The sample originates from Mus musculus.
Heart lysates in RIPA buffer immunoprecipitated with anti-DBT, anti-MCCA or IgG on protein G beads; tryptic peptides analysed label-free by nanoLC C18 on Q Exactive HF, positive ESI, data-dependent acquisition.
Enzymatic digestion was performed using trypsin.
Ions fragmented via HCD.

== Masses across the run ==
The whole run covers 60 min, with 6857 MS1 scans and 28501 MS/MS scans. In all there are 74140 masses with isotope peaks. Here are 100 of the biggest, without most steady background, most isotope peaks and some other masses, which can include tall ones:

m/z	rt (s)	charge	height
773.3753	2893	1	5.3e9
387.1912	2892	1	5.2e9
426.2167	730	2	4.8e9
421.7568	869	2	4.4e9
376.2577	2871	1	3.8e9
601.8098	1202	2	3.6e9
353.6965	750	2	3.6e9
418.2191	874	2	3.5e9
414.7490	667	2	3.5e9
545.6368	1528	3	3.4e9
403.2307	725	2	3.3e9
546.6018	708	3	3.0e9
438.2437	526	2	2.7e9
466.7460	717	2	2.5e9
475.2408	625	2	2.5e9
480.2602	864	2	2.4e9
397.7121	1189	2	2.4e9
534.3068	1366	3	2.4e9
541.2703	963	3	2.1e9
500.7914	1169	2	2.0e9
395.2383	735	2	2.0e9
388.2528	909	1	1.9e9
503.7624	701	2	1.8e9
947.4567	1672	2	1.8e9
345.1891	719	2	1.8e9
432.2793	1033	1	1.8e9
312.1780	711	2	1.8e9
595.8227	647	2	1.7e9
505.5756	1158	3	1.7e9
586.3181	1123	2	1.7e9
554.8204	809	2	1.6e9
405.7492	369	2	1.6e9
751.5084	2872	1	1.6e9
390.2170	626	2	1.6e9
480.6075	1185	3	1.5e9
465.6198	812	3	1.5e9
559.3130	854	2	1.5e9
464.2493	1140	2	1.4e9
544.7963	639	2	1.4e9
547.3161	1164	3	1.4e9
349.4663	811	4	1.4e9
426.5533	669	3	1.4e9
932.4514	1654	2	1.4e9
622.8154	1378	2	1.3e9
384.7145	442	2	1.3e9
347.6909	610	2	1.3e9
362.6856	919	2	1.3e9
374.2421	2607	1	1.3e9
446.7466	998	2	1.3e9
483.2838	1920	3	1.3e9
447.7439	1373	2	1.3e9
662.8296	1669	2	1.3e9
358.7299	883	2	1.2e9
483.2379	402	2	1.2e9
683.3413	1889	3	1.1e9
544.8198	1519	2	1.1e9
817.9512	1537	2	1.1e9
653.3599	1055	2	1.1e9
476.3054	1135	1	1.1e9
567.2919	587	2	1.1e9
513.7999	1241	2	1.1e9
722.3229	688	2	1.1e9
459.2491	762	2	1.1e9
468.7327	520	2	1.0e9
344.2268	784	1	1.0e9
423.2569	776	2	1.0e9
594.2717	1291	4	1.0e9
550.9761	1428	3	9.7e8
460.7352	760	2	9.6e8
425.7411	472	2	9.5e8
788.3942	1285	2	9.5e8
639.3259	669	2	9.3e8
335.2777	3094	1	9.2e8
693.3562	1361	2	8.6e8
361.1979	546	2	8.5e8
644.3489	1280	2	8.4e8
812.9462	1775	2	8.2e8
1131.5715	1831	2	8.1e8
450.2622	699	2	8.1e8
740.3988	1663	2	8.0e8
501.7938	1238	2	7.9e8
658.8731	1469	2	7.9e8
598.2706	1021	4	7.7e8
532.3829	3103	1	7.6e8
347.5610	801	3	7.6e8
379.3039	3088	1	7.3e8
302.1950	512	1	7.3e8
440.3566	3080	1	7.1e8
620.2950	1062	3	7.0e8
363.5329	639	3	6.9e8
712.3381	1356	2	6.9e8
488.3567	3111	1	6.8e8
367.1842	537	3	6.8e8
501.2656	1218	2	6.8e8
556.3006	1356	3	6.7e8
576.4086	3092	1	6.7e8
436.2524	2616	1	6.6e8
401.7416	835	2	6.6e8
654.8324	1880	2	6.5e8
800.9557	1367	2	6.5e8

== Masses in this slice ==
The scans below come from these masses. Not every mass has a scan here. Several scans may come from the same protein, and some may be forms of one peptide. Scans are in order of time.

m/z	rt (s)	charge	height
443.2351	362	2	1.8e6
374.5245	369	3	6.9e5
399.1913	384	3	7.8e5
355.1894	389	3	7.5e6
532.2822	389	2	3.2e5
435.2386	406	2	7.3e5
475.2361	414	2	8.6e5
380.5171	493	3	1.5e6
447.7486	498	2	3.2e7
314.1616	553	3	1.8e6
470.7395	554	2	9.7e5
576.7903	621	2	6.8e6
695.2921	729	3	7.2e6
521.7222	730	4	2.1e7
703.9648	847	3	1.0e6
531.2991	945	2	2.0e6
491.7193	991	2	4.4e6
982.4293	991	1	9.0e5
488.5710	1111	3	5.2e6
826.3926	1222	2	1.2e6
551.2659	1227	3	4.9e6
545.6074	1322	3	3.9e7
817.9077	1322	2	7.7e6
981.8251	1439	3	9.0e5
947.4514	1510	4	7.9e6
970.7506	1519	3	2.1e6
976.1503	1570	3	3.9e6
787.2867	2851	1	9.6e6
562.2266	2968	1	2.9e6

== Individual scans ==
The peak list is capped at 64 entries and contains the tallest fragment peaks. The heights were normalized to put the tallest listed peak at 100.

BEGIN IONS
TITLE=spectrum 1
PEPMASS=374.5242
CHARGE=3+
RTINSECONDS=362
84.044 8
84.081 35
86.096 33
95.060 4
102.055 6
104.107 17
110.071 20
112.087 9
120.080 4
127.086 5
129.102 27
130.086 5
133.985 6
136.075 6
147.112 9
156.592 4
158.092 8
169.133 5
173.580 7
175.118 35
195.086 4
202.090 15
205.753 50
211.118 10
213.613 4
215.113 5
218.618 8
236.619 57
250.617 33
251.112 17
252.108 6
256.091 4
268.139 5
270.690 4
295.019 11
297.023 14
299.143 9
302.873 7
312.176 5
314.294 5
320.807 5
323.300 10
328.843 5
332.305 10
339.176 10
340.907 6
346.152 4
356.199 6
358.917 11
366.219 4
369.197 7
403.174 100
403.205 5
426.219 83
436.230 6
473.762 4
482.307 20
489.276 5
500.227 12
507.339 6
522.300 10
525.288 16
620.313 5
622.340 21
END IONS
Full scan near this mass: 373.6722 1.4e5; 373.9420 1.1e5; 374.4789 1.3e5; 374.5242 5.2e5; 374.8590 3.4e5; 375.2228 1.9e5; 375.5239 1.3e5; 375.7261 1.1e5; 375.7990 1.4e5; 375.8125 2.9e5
Call: (+42.01)-RM(+15.99)GPPVGGHR
Confidence in the match: high, 90%
Peak annotations: y1 = 175.118; y2 = 312.176; y2++ = 156.592; y3 = 369.197; y4 = 426.219; y4++ = 213.613; y5 = 525.288; y6 = 622.340; b2 = 346.152; b2++ = 173.580; b3 = 403.174; b3++ = 202.090; b4 = 500.227; b4++ = 250.617; b5++ = 299.143; y1-NH3 = 158.092; b3-CH4SO = 339.176; b4-CH4SO = 436.230; internal GH = 195.086; internal GGH = 252.108; immonium H = 110.071; immonium R-NH3 = 112.087

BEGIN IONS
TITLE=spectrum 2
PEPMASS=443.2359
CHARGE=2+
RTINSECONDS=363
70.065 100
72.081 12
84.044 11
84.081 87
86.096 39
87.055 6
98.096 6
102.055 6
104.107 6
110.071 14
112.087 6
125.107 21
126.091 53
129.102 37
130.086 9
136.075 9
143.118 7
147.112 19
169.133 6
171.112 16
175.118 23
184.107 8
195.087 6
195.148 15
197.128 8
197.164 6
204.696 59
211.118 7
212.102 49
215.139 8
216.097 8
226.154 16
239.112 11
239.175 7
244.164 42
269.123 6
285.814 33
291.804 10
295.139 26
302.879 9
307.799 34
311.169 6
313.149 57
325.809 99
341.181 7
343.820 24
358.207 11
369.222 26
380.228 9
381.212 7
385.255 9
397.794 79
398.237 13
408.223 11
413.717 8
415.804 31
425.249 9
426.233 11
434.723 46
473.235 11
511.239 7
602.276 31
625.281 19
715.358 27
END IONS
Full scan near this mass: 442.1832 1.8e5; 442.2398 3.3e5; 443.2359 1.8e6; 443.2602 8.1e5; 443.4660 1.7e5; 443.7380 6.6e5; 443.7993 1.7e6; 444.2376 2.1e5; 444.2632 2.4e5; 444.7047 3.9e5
Call: (+42.01)-KLEDNPK
Confidence in the match: moderate, 80%
Next best: K(+42.01)LEDNPK [very low, 10%]
Peak annotations (top candidate): y1 = 147.112; y2 = 244.164; y3 = 358.207; y4 = 473.235; y5 = 602.276; y6 = 715.358; b1 = 171.112; y1-H2O = 129.102; y1-NH3 = 130.086; y2-H2O = 226.154; y3-NH3 = 341.181; b4-NH3 = 511.239; b5-NH3 = 625.281; a1 = 143.118; prec-NH3++ = 434.723; immonium P = 70.065; immonium E-H2O = 84.044; immonium K-NH3 = 84.081; immonium L/I = 86.096; immonium N = 87.055; immonium E = 102.055

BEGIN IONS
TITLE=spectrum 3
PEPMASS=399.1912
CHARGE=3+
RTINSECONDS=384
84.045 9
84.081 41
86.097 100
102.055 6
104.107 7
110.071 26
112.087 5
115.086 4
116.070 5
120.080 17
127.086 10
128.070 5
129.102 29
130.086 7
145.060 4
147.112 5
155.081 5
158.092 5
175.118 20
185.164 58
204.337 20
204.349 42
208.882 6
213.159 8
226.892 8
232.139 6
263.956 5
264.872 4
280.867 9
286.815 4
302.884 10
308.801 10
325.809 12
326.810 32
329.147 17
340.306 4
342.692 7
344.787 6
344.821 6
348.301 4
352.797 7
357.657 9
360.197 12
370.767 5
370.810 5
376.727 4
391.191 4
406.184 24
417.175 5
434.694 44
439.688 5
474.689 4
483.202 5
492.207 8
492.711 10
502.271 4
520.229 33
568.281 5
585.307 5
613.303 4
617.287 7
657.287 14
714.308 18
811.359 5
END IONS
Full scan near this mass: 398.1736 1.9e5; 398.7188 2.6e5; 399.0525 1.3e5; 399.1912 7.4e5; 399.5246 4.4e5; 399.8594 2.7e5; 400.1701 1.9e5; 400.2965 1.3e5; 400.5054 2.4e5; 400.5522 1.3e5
Call: LVDGPGHC(+57.02)QGR
Confidence in the match: very high, 99%
Peak annotations: y1 = 175.118; y2 = 232.139; y3 = 360.197; y4 = 520.229; y5 = 657.287; y5++ = 329.147; y6 = 714.308; y6++ = 357.657; y7 = 811.359; y7++ = 406.184; y8++ = 434.694; y9++ = 492.207; b2 = 213.159; y1-NH3 = 158.092; y9-H2O++ = 483.202; a2 = 185.164; internal GP-CO = 127.086; internal GP = 155.081; immonium Q-NH3 = 84.045; immonium L/I = 86.097; immonium H = 110.071; immonium R-NH3 = 112.087; y9++ M+1 = 492.711

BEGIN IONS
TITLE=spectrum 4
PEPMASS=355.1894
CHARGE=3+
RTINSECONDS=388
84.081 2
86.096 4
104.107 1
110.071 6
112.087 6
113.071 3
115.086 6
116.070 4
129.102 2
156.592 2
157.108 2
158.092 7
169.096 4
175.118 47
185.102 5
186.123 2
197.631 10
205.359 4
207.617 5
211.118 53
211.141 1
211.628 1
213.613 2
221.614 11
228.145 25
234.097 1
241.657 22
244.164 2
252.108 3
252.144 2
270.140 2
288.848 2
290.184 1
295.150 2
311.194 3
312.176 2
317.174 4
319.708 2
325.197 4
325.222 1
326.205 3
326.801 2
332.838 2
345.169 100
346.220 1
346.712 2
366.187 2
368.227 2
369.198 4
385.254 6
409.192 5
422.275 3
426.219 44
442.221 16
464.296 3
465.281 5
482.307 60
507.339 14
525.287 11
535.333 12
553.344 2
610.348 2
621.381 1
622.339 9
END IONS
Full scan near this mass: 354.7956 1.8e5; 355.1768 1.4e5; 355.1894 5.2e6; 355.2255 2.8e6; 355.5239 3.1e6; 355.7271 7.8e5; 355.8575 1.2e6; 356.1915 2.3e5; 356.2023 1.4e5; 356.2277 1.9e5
Against scan 1, this peptide measures about 58.00 Da lighter. Shared peaks include scan 1's y1, y2, y2++, y3, y4, y4++, y5 and y6. Shifted by that mass, divided by the ion's charge: that scan's b3 to 345.169, b4 to 442.221, b4++ to 221.614, b5++ to 270.140.
Call: RMGPPVGGHR
Confidence in the match: very high, 99%
Peak annotations: y1 = 175.118; y2 = 312.176; y2++ = 156.592; y3 = 369.198; y3++ = 185.102; y4 = 426.219; y4++ = 213.613; y5 = 525.287; y6 = 622.339; b3 = 345.169; b4 = 442.221; b4++ = 221.614; b5++ = 270.140; y1-H2O = 157.108; y1-NH3 = 158.092; y2-NH3 = 295.150; y4-NH3 = 409.192; a3 = 317.174; internal GGH = 252.108; immonium H = 110.071; immonium R-NH3 = 112.087

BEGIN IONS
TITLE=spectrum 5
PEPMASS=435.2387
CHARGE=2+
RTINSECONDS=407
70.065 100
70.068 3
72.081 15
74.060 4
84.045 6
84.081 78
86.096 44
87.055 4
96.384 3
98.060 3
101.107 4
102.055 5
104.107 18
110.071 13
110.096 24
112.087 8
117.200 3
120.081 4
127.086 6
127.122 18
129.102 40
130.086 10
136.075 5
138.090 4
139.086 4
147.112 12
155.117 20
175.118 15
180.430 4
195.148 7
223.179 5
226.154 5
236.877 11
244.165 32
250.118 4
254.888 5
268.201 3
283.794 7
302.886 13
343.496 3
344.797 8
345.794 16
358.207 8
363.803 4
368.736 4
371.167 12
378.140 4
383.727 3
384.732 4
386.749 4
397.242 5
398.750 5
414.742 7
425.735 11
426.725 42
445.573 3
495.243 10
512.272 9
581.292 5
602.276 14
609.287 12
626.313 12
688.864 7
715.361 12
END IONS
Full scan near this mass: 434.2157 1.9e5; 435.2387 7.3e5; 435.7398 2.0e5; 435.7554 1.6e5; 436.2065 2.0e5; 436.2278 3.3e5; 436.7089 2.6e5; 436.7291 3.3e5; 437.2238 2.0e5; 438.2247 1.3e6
Call: (+26.02)-KLEDNPK
Confidence in the match: high, 90%
Peak annotations: y1 = 147.112; y2 = 244.165; y3 = 358.207; y5 = 602.276; y6 = 715.361; b1 = 155.117; b2 = 268.201; b3 = 397.242; b4 = 512.272; b5 = 626.313; y1-H2O = 129.102; y1-NH3 = 130.086; y2-H2O = 226.154; b4-NH3 = 495.243; b5-NH3 = 609.287; a1 = 127.122; prec-NH3++ = 426.725; immonium P = 70.065; immonium E-H2O = 84.045; immonium K-NH3 = 84.081; immonium L/I = 86.096; immonium N = 87.055; immonium K = 101.107; immonium E = 102.055

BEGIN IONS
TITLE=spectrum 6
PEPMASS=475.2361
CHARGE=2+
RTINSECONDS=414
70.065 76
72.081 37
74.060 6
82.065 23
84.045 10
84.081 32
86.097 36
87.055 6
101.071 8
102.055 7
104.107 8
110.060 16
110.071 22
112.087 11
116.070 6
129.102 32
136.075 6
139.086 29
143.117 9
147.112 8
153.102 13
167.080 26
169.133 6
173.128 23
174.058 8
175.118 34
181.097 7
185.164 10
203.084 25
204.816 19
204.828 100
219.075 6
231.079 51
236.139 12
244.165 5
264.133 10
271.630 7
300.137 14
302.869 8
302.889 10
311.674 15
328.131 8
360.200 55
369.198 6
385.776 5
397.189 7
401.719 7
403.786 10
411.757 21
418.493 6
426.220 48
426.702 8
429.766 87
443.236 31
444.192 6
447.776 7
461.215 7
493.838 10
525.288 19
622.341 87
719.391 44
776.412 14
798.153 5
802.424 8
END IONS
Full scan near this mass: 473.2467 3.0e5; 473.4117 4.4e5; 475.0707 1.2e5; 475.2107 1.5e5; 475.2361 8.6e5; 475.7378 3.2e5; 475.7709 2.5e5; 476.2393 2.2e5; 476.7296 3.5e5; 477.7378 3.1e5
Compared with scan 4, the neutral mass is about 114.09 Da lighter. The peaks in common include that scan's y1, y3, y4, y5 and y6. Shifted by that mass: that scan's b3 to 231.079 (b2 here), b4 to 328.131 (b3 here).
Call: (+26.02)-M(+15.99)GPPVGGHR
Confidence in the match: high, 90%
Peak annotations: y1 = 175.118; y3 = 369.198; y4 = 426.220; y5 = 525.288; y6 = 622.341; y6++ = 311.674; y7 = 719.391; y7++ = 360.200; y8 = 776.412; b1 = 174.058; b2 = 231.079; b3 = 328.131; b2-CH4SO = 167.080; b3-CH4SO = 264.133; a2 = 203.084; a3 = 300.137; prec-CH4SO++ = 443.236; immonium P = 70.065; immonium V = 72.081; immonium H = 110.071; immonium R-NH3 = 112.087

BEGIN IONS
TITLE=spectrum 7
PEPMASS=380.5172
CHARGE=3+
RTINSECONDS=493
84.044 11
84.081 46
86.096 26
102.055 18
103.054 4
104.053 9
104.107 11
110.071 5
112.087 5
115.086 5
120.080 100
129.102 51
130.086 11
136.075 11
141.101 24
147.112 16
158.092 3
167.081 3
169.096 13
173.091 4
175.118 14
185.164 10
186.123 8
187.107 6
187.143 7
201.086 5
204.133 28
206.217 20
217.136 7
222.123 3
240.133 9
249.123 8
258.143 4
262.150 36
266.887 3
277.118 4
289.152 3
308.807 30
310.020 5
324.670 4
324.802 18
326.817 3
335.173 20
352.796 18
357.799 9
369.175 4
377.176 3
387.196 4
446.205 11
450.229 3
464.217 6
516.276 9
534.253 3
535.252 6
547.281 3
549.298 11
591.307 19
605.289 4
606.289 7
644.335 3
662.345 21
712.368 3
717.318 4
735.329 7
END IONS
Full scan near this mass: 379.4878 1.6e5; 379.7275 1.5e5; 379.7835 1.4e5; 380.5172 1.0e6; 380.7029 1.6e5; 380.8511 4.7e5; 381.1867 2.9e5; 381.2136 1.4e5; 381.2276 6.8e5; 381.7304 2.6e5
Call: FEKEAAEMGK
Confidence in the match: very high, 99%
Peak annotations: y1 = 147.112; y2 = 204.133; y3 = 335.173; y4 = 464.217; y5 = 535.252; y6 = 606.289; y7 = 735.329; b2 = 277.118; b4 = 534.253; b5 = 605.289; y1-H2O = 129.102; y1-NH3 = 130.086; y2-H2O = 186.123; y2-NH3 = 187.107; y4-H2O = 446.205; y7-H2O = 717.318; a2 = 249.123; immonium E-H2O = 84.044; immonium K-NH3 = 84.081; immonium E = 102.055; immonium M = 104.053; immonium F = 120.080

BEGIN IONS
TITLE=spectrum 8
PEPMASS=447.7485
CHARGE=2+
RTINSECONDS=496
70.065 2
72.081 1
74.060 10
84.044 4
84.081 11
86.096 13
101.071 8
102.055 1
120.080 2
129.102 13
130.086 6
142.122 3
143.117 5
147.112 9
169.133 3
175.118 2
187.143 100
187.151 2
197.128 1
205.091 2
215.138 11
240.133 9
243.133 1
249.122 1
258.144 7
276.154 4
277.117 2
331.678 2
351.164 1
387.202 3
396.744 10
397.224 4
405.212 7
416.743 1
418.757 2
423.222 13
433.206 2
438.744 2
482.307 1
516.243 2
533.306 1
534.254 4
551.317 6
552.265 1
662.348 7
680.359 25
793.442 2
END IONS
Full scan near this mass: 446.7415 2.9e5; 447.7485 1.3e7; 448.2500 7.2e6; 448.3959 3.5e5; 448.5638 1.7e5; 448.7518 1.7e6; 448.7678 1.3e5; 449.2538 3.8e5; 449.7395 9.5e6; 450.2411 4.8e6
Call: TIEKFEK
Confidence in the match: very high, 99%
Peak annotations: y1 = 147.112; y2 = 276.154; y3 = 423.222; y4 = 551.317; y5 = 680.359; y6 = 793.442; y6++ = 397.224; b2 = 215.138; y1-H2O = 129.102; y1-NH3 = 130.086; y2-H2O = 258.144; y3-H2O = 405.212; y4-H2O = 533.306; y5-H2O = 662.348; y5-H2O++ = 331.678; b2-H2O = 197.128; a1 = 74.060; a2 = 187.143; prec-H2O++ = 438.744; internal IE = 243.133; internal FE-CO = 249.122; internal FE = 277.117; internal EKFE = 534.254; immonium E-H2O = 84.044; immonium K-NH3 = 84.081; immonium L/I = 86.096; immonium E = 102.055; immonium F = 120.080

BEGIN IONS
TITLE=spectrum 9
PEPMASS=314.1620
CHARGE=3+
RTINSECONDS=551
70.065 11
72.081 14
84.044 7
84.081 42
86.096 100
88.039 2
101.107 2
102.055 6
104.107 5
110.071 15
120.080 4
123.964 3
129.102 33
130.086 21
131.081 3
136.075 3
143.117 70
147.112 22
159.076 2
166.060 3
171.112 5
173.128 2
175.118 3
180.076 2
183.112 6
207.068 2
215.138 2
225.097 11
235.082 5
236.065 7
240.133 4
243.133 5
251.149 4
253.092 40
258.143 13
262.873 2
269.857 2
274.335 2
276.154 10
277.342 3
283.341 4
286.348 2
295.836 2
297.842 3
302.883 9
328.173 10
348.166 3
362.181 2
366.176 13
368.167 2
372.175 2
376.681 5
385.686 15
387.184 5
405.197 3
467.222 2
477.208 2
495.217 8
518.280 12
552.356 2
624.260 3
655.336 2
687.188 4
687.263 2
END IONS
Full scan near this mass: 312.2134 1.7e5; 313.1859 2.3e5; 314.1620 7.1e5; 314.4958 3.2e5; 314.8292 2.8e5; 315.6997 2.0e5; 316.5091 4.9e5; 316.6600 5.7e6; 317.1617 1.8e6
Call: GLDHLEEK
Confidence in the match: very high, 99%
Peak annotations: y1 = 147.112; y2 = 276.154; y3 = 405.197; y4 = 518.280; y5 = 655.336; y5++ = 328.173; y6++ = 385.686; b2 = 171.112; y1-H2O = 129.102; y1-NH3 = 130.086; y3-H2O = 387.184; y6-H2O++ = 376.681; a2 = 143.117; a3 = 258.143; internal LE-CO = 215.138; internal DH-CO = 225.097; internal LE = 243.133; internal HL = 251.149; internal DH = 253.092; internal LDH = 366.176; internal LEE = 372.175; internal DHLE = 495.217; immonium E-H2O = 84.044; immonium K-NH3 = 84.081; immonium L/I = 86.096; immonium D = 88.039; immonium K = 101.107; immonium E = 102.055; immonium H = 110.071

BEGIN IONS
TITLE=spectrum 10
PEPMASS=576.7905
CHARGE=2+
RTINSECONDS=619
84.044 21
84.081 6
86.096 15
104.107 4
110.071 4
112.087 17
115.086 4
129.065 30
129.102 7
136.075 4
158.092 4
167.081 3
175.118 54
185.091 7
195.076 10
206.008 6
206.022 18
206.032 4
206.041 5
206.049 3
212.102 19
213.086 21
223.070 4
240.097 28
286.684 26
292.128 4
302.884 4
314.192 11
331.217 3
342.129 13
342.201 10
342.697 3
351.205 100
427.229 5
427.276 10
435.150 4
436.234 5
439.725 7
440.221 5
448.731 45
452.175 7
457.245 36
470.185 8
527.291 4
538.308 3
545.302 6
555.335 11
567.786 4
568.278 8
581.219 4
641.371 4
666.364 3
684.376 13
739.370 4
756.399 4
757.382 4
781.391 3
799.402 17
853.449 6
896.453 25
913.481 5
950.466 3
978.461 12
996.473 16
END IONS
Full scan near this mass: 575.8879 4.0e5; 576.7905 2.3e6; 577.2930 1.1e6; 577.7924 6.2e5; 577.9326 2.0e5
Call: (-17.03)-QQPDEQLRR
Confidence in the match: very high, 99%
Peak annotations: y1 = 175.118; y2 = 331.217; y4++ = 286.684; y5++ = 351.205; y7 = 913.481; y7++ = 457.245; b2 = 240.097; b4 = 452.175; b5 = 581.219; b8 = 978.461; y1-NH3 = 158.092; y2-NH3 = 314.192; y3-NH3 = 427.276; y4-NH3 = 555.335; y5-NH3 = 684.376; y5-H2O++ = 342.201; y6-NH3 = 799.402; y7-NH3 = 896.453; y7-NH3++ = 448.731; b2-NH3 = 223.070; b4-NH3 = 435.150; a1 = 84.044; a2 = 212.102; a8 = 950.466; prec-H2O++ = 567.786; prec-NH3++ = 568.278; internal PD-CO = 185.091; internal PD = 213.086; internal PDE = 342.129; internal QPDE = 470.185; internal EQLR = 527.291; internal PDEQLR = 739.370; immonium L/I = 86.096; immonium R-NH3 = 112.087

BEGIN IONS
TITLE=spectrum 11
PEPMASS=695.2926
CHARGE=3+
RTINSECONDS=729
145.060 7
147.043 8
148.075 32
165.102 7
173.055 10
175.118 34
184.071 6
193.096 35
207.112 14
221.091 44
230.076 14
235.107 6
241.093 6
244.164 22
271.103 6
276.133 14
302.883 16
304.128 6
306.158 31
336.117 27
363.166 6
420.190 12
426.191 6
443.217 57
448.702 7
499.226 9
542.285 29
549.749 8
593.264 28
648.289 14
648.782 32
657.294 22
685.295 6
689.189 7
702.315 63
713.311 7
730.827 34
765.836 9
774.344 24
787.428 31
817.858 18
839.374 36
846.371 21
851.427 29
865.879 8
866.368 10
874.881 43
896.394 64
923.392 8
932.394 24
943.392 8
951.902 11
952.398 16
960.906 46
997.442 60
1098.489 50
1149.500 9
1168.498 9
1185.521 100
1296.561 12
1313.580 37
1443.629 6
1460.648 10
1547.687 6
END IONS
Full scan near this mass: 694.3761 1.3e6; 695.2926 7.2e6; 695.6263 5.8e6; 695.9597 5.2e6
Call: YGDGGSSFQSTTGHC(+57.02)VHMR
Confidence in the match: very high, 99%
Peak annotations: y1 = 175.118; y2 = 306.158; y3 = 443.217; y4 = 542.285; y5 = 702.315; y6 = 839.374; y6++ = 420.190; y7 = 896.394; y7++ = 448.702; y8 = 997.442; y8++ = 499.226; y9 = 1098.489; y9++ = 549.749; y10 = 1185.521; y10++ = 593.264; y11 = 1313.580; y11++ = 657.294; y12 = 1460.648; y12++ = 730.827; y13 = 1547.687; y13++ = 774.344; y14++ = 817.858; y15++ = 846.371; y16++ = 874.881; y17++ = 932.394; y18++ = 960.906; b2 = 221.091; b3 = 336.117; y3-NH3 = 426.191; y5-NH3 = 685.295; y10-NH3 = 1168.498; y11-NH3 = 1296.561; y11-H2O++ = 648.289; y11-NH3++ = 648.782; y12-NH3 = 1443.629; y13-NH3++ = 765.836; y16-H2O++ = 865.879; y16-NH3++ = 866.368; y17-H2O++ = 923.392; y18-H2O++ = 951.902; y18-NH3++ = 952.398; a2 = 193.096; internal GS = 145.060; internal GD = 173.055; internal SF-CO = 207.112; internal GDG = 230.076; internal SF = 235.107; internal FQ = 276.133; internal SFQ = 363.166

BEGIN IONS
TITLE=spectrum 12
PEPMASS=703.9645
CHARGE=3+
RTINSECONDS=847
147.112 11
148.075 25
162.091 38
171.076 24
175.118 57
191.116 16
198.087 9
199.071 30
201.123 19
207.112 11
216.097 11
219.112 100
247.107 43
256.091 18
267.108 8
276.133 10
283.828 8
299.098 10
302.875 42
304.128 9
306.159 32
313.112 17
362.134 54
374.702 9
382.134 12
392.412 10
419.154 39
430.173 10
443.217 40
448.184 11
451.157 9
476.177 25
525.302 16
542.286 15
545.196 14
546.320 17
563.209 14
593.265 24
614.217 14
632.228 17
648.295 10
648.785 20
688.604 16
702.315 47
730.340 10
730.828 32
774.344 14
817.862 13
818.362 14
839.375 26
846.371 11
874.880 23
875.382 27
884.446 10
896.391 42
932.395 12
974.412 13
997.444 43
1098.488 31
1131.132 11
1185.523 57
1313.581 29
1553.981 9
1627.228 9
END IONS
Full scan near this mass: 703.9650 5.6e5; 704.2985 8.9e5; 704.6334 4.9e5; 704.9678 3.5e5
Compared with scan 11, this peptide measures about 26.02 Da heavier. Shared peaks include scan 11's y10++, y11, y12++, y13++, y14++, y15++, y16++ and y17++. Shifted by that mass: scan 11's b2 to 247.107, b3 to 362.134.
Call: (+26.02)-YGDGGSSFQSTTGHC(+57.02)VHMR
Confidence in the match: high, 90%
Peak annotations: y1 = 175.118; y2 = 306.159; y3 = 443.217; y4 = 542.286; y5 = 702.315; y6 = 839.375; y7 = 896.391; y8 = 997.444; y9 = 1098.488; y10 = 1185.523; y10++ = 593.265; y11 = 1313.581; y12++ = 730.828; y13++ = 774.344; y14++ = 817.862; y15++ = 846.371; y16++ = 874.880; y17++ = 932.395; b2 = 247.107; b3 = 362.134; b4 = 419.154; b5 = 476.177; b6 = 563.209; y11-H2O++ = 648.295; y11-NH3++ = 648.785; b6-H2O = 545.196; b7-H2O = 632.228; a1 = 162.091; a2 = 219.112; a5 = 448.184; internal QS-H2O = 198.087; internal QS = 216.097; internal FQ = 276.133; y14++ M+1 = 818.362; y16++ M+1 = 875.382

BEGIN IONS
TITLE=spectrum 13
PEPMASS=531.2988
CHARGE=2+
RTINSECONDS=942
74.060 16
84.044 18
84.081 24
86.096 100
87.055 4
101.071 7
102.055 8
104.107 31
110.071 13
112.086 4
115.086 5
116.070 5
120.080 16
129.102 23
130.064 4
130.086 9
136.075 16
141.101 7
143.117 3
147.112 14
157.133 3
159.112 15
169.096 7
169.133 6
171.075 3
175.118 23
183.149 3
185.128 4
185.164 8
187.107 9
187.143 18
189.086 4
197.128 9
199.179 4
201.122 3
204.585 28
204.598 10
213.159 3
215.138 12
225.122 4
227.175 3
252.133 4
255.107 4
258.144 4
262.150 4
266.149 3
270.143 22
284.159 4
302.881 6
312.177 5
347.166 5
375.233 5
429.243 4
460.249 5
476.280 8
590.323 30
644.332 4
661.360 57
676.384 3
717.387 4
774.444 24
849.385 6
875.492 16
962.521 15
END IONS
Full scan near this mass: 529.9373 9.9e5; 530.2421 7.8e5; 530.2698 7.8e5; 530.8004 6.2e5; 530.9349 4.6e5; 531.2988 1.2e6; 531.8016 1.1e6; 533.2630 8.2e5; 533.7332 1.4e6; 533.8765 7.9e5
Call: VSTLANTLSR
Confidence in the match: very high, 99%
Peak annotations: y1 = 175.118; y2 = 262.150; y3 = 375.233; y4 = 476.280; y5 = 590.323; y6 = 661.360; y7 = 774.444; y8 = 875.492; y9 = 962.521; b2 = 187.107; y6-NH3 = 644.332; y8-H2O++ = 429.243; b2-H2O = 169.096; b3-H2O = 270.143; a2 = 159.112; internal LA-CO = 157.133; internal ST-H2O = 171.075; internal LA = 185.128; internal TL-CO = 187.143; internal ST = 189.086; internal TL-H2O = 197.128; internal LS = 201.122; internal TL = 215.138; immonium T = 74.060; immonium L/I = 86.096; immonium N = 87.055; immonium R-NH3 = 112.086

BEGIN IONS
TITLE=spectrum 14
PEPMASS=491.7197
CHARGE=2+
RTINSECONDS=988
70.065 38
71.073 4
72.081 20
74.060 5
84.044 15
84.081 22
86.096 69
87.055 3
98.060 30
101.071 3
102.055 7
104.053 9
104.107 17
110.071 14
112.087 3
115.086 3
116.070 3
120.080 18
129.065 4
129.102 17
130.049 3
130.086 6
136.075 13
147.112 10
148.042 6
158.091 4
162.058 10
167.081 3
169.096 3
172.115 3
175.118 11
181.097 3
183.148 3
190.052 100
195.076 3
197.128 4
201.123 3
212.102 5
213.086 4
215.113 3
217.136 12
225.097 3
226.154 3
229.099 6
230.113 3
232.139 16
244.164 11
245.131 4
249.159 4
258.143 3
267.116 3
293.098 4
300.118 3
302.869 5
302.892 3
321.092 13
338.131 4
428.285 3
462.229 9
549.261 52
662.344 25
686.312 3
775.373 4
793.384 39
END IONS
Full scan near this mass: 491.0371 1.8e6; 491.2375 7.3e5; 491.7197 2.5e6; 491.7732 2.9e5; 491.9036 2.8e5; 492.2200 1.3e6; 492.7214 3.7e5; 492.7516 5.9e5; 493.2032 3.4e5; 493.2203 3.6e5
Call: (+42.01)-M(+15.99)MLSTEGR
Confidence in the match: very high, 99%
Peak annotations: y1 = 175.118; y2 = 232.139; y4 = 462.229; y5 = 549.261; y6 = 662.344; y7 = 793.384; b1 = 190.052; b2 = 321.092; y1-NH3 = 158.091; y2-NH3 = 215.113; y7-H2O = 775.373; a1 = 162.058; a2 = 293.098; internal LS = 201.123; internal ML-CO = 217.136; internal ML = 245.131; immonium T = 74.060; immonium E-H2O = 84.044; immonium L/I = 86.096; immonium E = 102.055; immonium M = 104.053; immonium R-NH3 = 112.087

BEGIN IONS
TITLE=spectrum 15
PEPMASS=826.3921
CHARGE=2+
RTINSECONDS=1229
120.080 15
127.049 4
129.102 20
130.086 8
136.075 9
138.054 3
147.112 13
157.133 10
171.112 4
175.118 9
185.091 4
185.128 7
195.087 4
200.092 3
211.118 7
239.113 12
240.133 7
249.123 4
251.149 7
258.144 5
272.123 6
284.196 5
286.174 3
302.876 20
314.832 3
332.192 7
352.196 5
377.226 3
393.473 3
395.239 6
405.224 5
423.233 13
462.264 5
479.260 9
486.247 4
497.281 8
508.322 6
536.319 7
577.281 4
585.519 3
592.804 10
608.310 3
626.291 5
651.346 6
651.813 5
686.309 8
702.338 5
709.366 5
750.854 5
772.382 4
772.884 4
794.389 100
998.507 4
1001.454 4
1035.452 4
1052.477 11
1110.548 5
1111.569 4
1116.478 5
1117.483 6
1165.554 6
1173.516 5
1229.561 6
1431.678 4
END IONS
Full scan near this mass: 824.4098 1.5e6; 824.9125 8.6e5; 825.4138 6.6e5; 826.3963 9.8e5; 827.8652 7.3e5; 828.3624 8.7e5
Call: AITHLN(+0.98)NNFM(+15.99)FGQK
Confidence in the match: very high, 98%
Peak annotations: y1 = 147.112; y3 = 332.192; y4 = 479.260; y5 = 626.291; y8 = 1001.454; y9 = 1116.478; y10 = 1229.561; b2 = 185.128; b3 = 286.174; b4 = 423.233; b5 = 536.319; b6 = 651.346; b10 = 1173.516; y1-H2O = 129.102; y1-NH3 = 130.086; y2-NH3 = 258.144; y6-CH4SO = 709.366; y9-CH4SO = 1052.477; y10-CH4SO = 1165.554; b4-H2O = 405.224; a2 = 157.133; a4 = 395.239; a5 = 508.322; internal ITH = 352.196; immonium F = 120.080; y9 M+1 = 1117.483

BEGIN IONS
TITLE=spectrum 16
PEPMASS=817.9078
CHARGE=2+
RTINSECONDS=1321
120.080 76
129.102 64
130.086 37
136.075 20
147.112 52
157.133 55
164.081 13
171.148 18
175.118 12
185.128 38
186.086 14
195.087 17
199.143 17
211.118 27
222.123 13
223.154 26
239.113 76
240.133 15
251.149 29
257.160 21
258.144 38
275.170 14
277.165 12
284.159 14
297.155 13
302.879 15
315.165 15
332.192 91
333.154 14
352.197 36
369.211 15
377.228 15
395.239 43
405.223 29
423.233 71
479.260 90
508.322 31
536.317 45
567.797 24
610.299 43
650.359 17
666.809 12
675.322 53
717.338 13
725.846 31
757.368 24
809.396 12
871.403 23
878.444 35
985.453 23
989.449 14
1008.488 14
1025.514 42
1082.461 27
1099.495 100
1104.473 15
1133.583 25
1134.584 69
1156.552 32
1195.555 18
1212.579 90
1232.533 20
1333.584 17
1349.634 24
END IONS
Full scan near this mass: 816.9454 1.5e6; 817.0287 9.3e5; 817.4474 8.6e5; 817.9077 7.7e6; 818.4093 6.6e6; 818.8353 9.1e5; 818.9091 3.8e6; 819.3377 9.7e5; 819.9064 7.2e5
Relative to scan 15, this peptide measures about 16.97 Da lighter. Recurring here: that scan's b2, b4, b5, y1, y3 and y4. Moved by the same mass: that scan's b10 to 1156.552, y9 to 1099.495, y10 to 1212.579.
Call: AITHLNNNFMFGQK
Confidence in the match: very high, 99%
Peak annotations: y1 = 147.112; y2 = 275.170; y3 = 332.192; y4 = 479.260; y5 = 610.299; y6 = 757.368; y7 = 871.403; y8 = 985.453; y9 = 1099.495; y10 = 1212.579; y11 = 1349.634; y11++ = 675.322; y12++ = 725.846; b2 = 185.128; b4 = 423.233; b5 = 536.317; b6 = 650.359; b8 = 878.444; b9 = 1025.514; b10 = 1156.552; y1-H2O = 129.102; y1-NH3 = 130.086; y2-H2O = 257.160; y2-NH3 = 258.144; y3-NH3 = 315.165; y9-NH3 = 1082.461; y10-NH3 = 1195.555; y11-NH3++ = 666.809; y12-NH3++ = 717.338; b4-H2O = 405.223; b9-NH3 = 1008.488; a2 = 157.133; a4 = 395.239; a5 = 508.322; prec-NH3++ = 809.396; internal GQ = 186.086; internal TH-CO = 211.118; internal HL-CO = 223.154; internal TH = 239.113; internal HL = 251.149; internal FGQ = 333.154; internal ITH = 352.197; immonium F = 120.080

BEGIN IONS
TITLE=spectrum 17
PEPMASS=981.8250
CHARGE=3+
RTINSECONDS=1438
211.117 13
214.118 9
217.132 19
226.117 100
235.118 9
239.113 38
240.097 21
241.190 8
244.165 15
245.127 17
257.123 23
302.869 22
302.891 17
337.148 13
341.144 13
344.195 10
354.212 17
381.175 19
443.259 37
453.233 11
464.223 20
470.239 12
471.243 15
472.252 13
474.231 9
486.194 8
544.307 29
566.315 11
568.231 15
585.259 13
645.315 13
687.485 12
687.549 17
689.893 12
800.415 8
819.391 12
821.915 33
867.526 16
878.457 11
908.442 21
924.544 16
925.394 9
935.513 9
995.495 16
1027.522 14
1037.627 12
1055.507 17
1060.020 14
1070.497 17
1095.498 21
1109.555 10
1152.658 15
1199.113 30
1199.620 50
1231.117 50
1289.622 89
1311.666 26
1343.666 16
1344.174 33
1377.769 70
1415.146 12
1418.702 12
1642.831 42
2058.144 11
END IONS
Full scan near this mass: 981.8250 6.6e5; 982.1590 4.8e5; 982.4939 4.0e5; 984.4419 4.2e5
Call: QQPQPFVQSM(+15.99)LPQKPHFGAVEETFR picked at isotope +1
Confidence in the match: high, 90%
Peak annotations: y8 = 908.442; y9 = 1055.507; y11 = 1289.622; y11++ = 645.315; y14 = 1642.831; y14++ = 821.915; y15++ = 878.457; y17++ = 995.495; y21++ = 1231.117; y23++ = 1343.666; b2 = 257.123; y21-CH4SO++ = 1199.113; y23-CH4SO++ = 1311.666; b2-H2O = 239.113; b2-NH3 = 240.097; b3-NH3 = 337.148; b4-H2O = 464.223; internal PFV = 344.195; internal PQK = 354.212; internal PQPF = 470.239; internal QPFV = 472.252; y21-CH4SO++ M+1 = 1199.620; y23++ M+1 = 1344.174

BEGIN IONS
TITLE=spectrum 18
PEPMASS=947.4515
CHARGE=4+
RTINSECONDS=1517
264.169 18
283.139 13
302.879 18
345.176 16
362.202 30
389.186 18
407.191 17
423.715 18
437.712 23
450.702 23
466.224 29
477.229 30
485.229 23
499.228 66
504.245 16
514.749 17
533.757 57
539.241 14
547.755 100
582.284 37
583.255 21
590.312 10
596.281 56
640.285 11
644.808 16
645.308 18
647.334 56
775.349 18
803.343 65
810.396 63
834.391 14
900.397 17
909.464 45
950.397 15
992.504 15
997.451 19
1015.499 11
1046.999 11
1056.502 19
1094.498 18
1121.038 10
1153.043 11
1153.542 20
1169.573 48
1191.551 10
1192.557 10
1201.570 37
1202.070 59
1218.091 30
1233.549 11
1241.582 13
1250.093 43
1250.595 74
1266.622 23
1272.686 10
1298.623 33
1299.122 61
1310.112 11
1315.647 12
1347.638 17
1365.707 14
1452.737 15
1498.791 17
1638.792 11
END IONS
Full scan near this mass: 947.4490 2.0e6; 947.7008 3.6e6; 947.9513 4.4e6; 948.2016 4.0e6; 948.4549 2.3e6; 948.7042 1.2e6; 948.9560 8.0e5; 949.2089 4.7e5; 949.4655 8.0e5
Call: YGPQYGHPPPPPPPPDYGPHADSPVLM(+15.99)VYGLDQSK
Confidence in the match: very high, 99%
Peak annotations: y3 = 362.202; y4 = 477.229; y5 = 590.312; y6 = 647.334; y7 = 810.396; y8 = 909.464; y9 = 1056.502; y10 = 1169.573; y12 = 1365.707; y13 = 1452.737; y15 = 1638.792; y19++ = 1046.999; y21++ = 1153.043; y22++ = 1201.570; y23++ = 1250.093; y24++ = 1298.623; b7 = 803.343; b8 = 900.397; b8++ = 450.702; b9 = 997.451; b9++ = 499.228; b10 = 1094.498; b10++ = 547.755; b11 = 1191.551; b11++ = 596.281; b12++ = 644.808; y3-NH3 = 345.176; y9-CH4SO = 992.504; y21-CH4SO++ = 1121.038; y22-H2O++ = 1192.557; y23-CH4SO++ = 1218.091; y23-NH3++ = 1241.582; y24-CH4SO++ = 1266.622; b10-NH3++ = 539.241; a7 = 775.349; internal GPQ = 283.139; internal PPPD = 407.191; internal PPPPD = 504.245; b12++ M+1 = 645.308; y21++ M+1 = 1153.542; y22++ M+1 = 1202.070; y23++ M+1 = 1250.595; y24++ M+1 = 1299.122

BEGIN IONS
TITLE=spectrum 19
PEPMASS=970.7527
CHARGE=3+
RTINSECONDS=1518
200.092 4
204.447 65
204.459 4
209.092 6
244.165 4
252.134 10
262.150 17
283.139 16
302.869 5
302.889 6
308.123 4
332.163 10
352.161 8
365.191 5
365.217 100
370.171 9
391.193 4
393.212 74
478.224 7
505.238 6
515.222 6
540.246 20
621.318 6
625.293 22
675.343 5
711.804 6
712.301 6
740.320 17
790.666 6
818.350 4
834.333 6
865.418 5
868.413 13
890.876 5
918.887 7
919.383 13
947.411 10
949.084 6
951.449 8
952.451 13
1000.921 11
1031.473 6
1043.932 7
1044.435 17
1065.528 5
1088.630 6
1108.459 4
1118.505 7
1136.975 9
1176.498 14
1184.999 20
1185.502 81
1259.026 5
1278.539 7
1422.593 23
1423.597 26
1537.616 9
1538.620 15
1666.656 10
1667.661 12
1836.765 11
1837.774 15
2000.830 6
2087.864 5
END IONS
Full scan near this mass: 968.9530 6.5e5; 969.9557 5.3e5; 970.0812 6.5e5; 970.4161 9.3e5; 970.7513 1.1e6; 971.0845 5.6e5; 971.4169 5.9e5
Call: QPAIMPGQ(+0.98)SYGLEDGSC(+57.02)SYKDFSESR
Confidence in the match: low, 50%
Next best: Q(+0.98)PAIMPGQSYGLEDGSC(+57.02)SYKDFSESR [very low, 10%]; another sequence or form [low, 40%]
Peak annotations (top candidate): y2 = 262.150; y3 = 391.193; y4 = 478.224; y5 = 625.293; y6 = 740.320; y7 = 868.413; y8 = 1031.473; y9 = 1118.505; y10 = 1278.539; y12 = 1422.593; y12++ = 711.804; y13 = 1537.616; y14 = 1666.656; y16 = 1836.765; y16++ = 918.887; y18++ = 1043.932; y19++ = 1108.459; y20++ = 1136.975; y21++ = 1185.502; y21-H2O++ = 1176.498; b2-NH3 = 209.092; b4-NH3 = 393.212; internal SYG = 308.123; y12++ M+1 = 712.301; y16++ M+1 = 919.383; y18++ M+1 = 1044.435; y12 M+1 = 1423.597; y13 M+1 = 1538.620; y14 M+1 = 1667.661; y16 M+1 = 1837.774

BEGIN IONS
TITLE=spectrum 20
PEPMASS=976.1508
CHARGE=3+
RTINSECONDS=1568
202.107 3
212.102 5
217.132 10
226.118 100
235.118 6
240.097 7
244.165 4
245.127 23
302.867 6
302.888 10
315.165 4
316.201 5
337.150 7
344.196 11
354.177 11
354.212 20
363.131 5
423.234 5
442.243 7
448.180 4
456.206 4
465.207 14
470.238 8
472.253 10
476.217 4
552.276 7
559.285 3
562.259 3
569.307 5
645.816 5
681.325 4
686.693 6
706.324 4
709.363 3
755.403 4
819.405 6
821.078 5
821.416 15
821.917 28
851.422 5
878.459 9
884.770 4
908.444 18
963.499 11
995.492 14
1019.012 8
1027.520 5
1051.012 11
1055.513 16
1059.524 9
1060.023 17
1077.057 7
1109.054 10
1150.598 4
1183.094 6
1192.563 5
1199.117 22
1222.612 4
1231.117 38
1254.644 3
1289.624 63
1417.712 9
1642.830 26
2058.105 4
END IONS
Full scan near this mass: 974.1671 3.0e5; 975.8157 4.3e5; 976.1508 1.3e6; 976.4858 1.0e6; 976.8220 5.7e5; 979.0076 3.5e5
Call: QQPQPFVQSMLPQKPHFGAVEETFR
Confidence in the match: high, 90%
Peak annotations: y3 = 423.234; y4 = 552.276; y5 = 681.325; y7 = 851.422; y8 = 908.444; y9 = 1055.513; y10 = 1192.563; y11 = 1289.624; y12 = 1417.712; y12++ = 709.363; y14 = 1642.830; y14++ = 821.917; y15++ = 878.459; b3 = 354.177; b2-NH3 = 240.097; b3-NH3 = 337.150; b4-NH3 = 465.207; b5-NH3 = 562.259; internal VQS = 315.165; internal PFV = 344.196; internal PQK = 354.212; internal PQPF = 470.238; internal QPFV = 472.253; internal PFVQS = 559.285; internal PQPFV = 569.307

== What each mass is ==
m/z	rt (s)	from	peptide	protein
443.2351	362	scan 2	(+42.01)-KLEDNPK (site uncertain)	Eef1a2
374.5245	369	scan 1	(+42.01)-RM(+15.99)GPPVGGHR	Hnrnpl
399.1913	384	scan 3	LVDGPGHC(+57.02)QGR	Cd5l
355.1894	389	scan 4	RMGPPVGGHR	Hnrnpl
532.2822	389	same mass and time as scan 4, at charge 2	RMGPPVGGHR	Hnrnpl
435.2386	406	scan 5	(+26.02)-KLEDNPK	Eef1a2
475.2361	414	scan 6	(+26.02)-M(+15.99)GPPVGGHR	Hnrnpl
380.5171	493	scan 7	FEKEAAEMGK	Eef1a2 (or a close relative)
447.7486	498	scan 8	TIEKFEK	Eef1a2 (or a close relative)
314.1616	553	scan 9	GLDHLEEK	Plin1
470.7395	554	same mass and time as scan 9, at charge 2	GLDHLEEK	Plin1
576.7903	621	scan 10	(-17.03)-QQPDEQLRR	Hnrnpl
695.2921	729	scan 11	YGDGGSSFQSTTGHC(+57.02)VHMR	Hnrnph2
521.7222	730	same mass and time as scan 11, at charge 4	YGDGGSSFQSTTGHC(+57.02)VHMR	Hnrnph2
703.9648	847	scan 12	(+26.02)-YGDGGSSFQSTTGHC(+57.02)VHMR	Hnrnph2
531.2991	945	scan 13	VSTLANTLSR	Plin1
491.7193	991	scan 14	(+42.01)-M(+15.99)MLSTEGR	Hnrnph2
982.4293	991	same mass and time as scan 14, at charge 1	(+42.01)-M(+15.99)MLSTEGR	Hnrnph2
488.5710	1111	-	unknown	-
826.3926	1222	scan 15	AITHLN(+0.98)NNFM(+15.99)FGQK	Hnrnpl
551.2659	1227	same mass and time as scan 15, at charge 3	AITHLN(+0.98)NNFM(+15.99)FGQK	Hnrnpl
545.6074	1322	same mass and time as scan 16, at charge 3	AITHLNNNFMFGQK	Hnrnpl
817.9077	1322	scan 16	AITHLNNNFMFGQK	Hnrnpl
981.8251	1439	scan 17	QQPQPFVQSM(+15.99)LPQKPHFGAVEETFR picked at isotope +1	Hsdl2
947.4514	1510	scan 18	YGPQYGHPPPPPPPPDYGPHADSPVLM(+15.99)VYGLDQSK	Hnrnpl
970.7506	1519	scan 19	QPAIMPGQ(+0.98)SYGLEDGSC(+57.02)SYKDFSESR (uncertain)	Hnrnpl, if the peptide is right
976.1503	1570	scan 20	QQPQPFVQSMLPQKPHFGAVEETFR	Hsdl2
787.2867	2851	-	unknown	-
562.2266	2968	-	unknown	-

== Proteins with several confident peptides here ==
- Scans 1, 4, 6, 10, 15, 16 and 18: 5 peptides of Heterogeneous nuclear ribonucleoprotein L (Hnrnpl, Q8R081). These scans cover residues 20-28, 341-350, 356-390 and 432-445 of its 586 residues. Scan 19 may belong here too.
- Scans 2, 5, 7 and 8: 3 peptides of Elongation factor 1-alpha 2 (Eef1a2, P62631). These scans cover residues 38-51 and 386-392 of its 463 residues. 2 of the peptides could also come from a close relative.
- Scans 9 and 13: 2 peptides of Perilipin-1 (Plin1, Q8CGN5). These scans cover residues 94-101 and 221-230 of its 517 residues.
- Scans 11, 12 and 14: 2 peptides of Heterogeneous nuclear ribonucleoprotein H2 (Hnrnph2, P70333). These scans cover residues 1-8 and 276-294 of its 449 residues.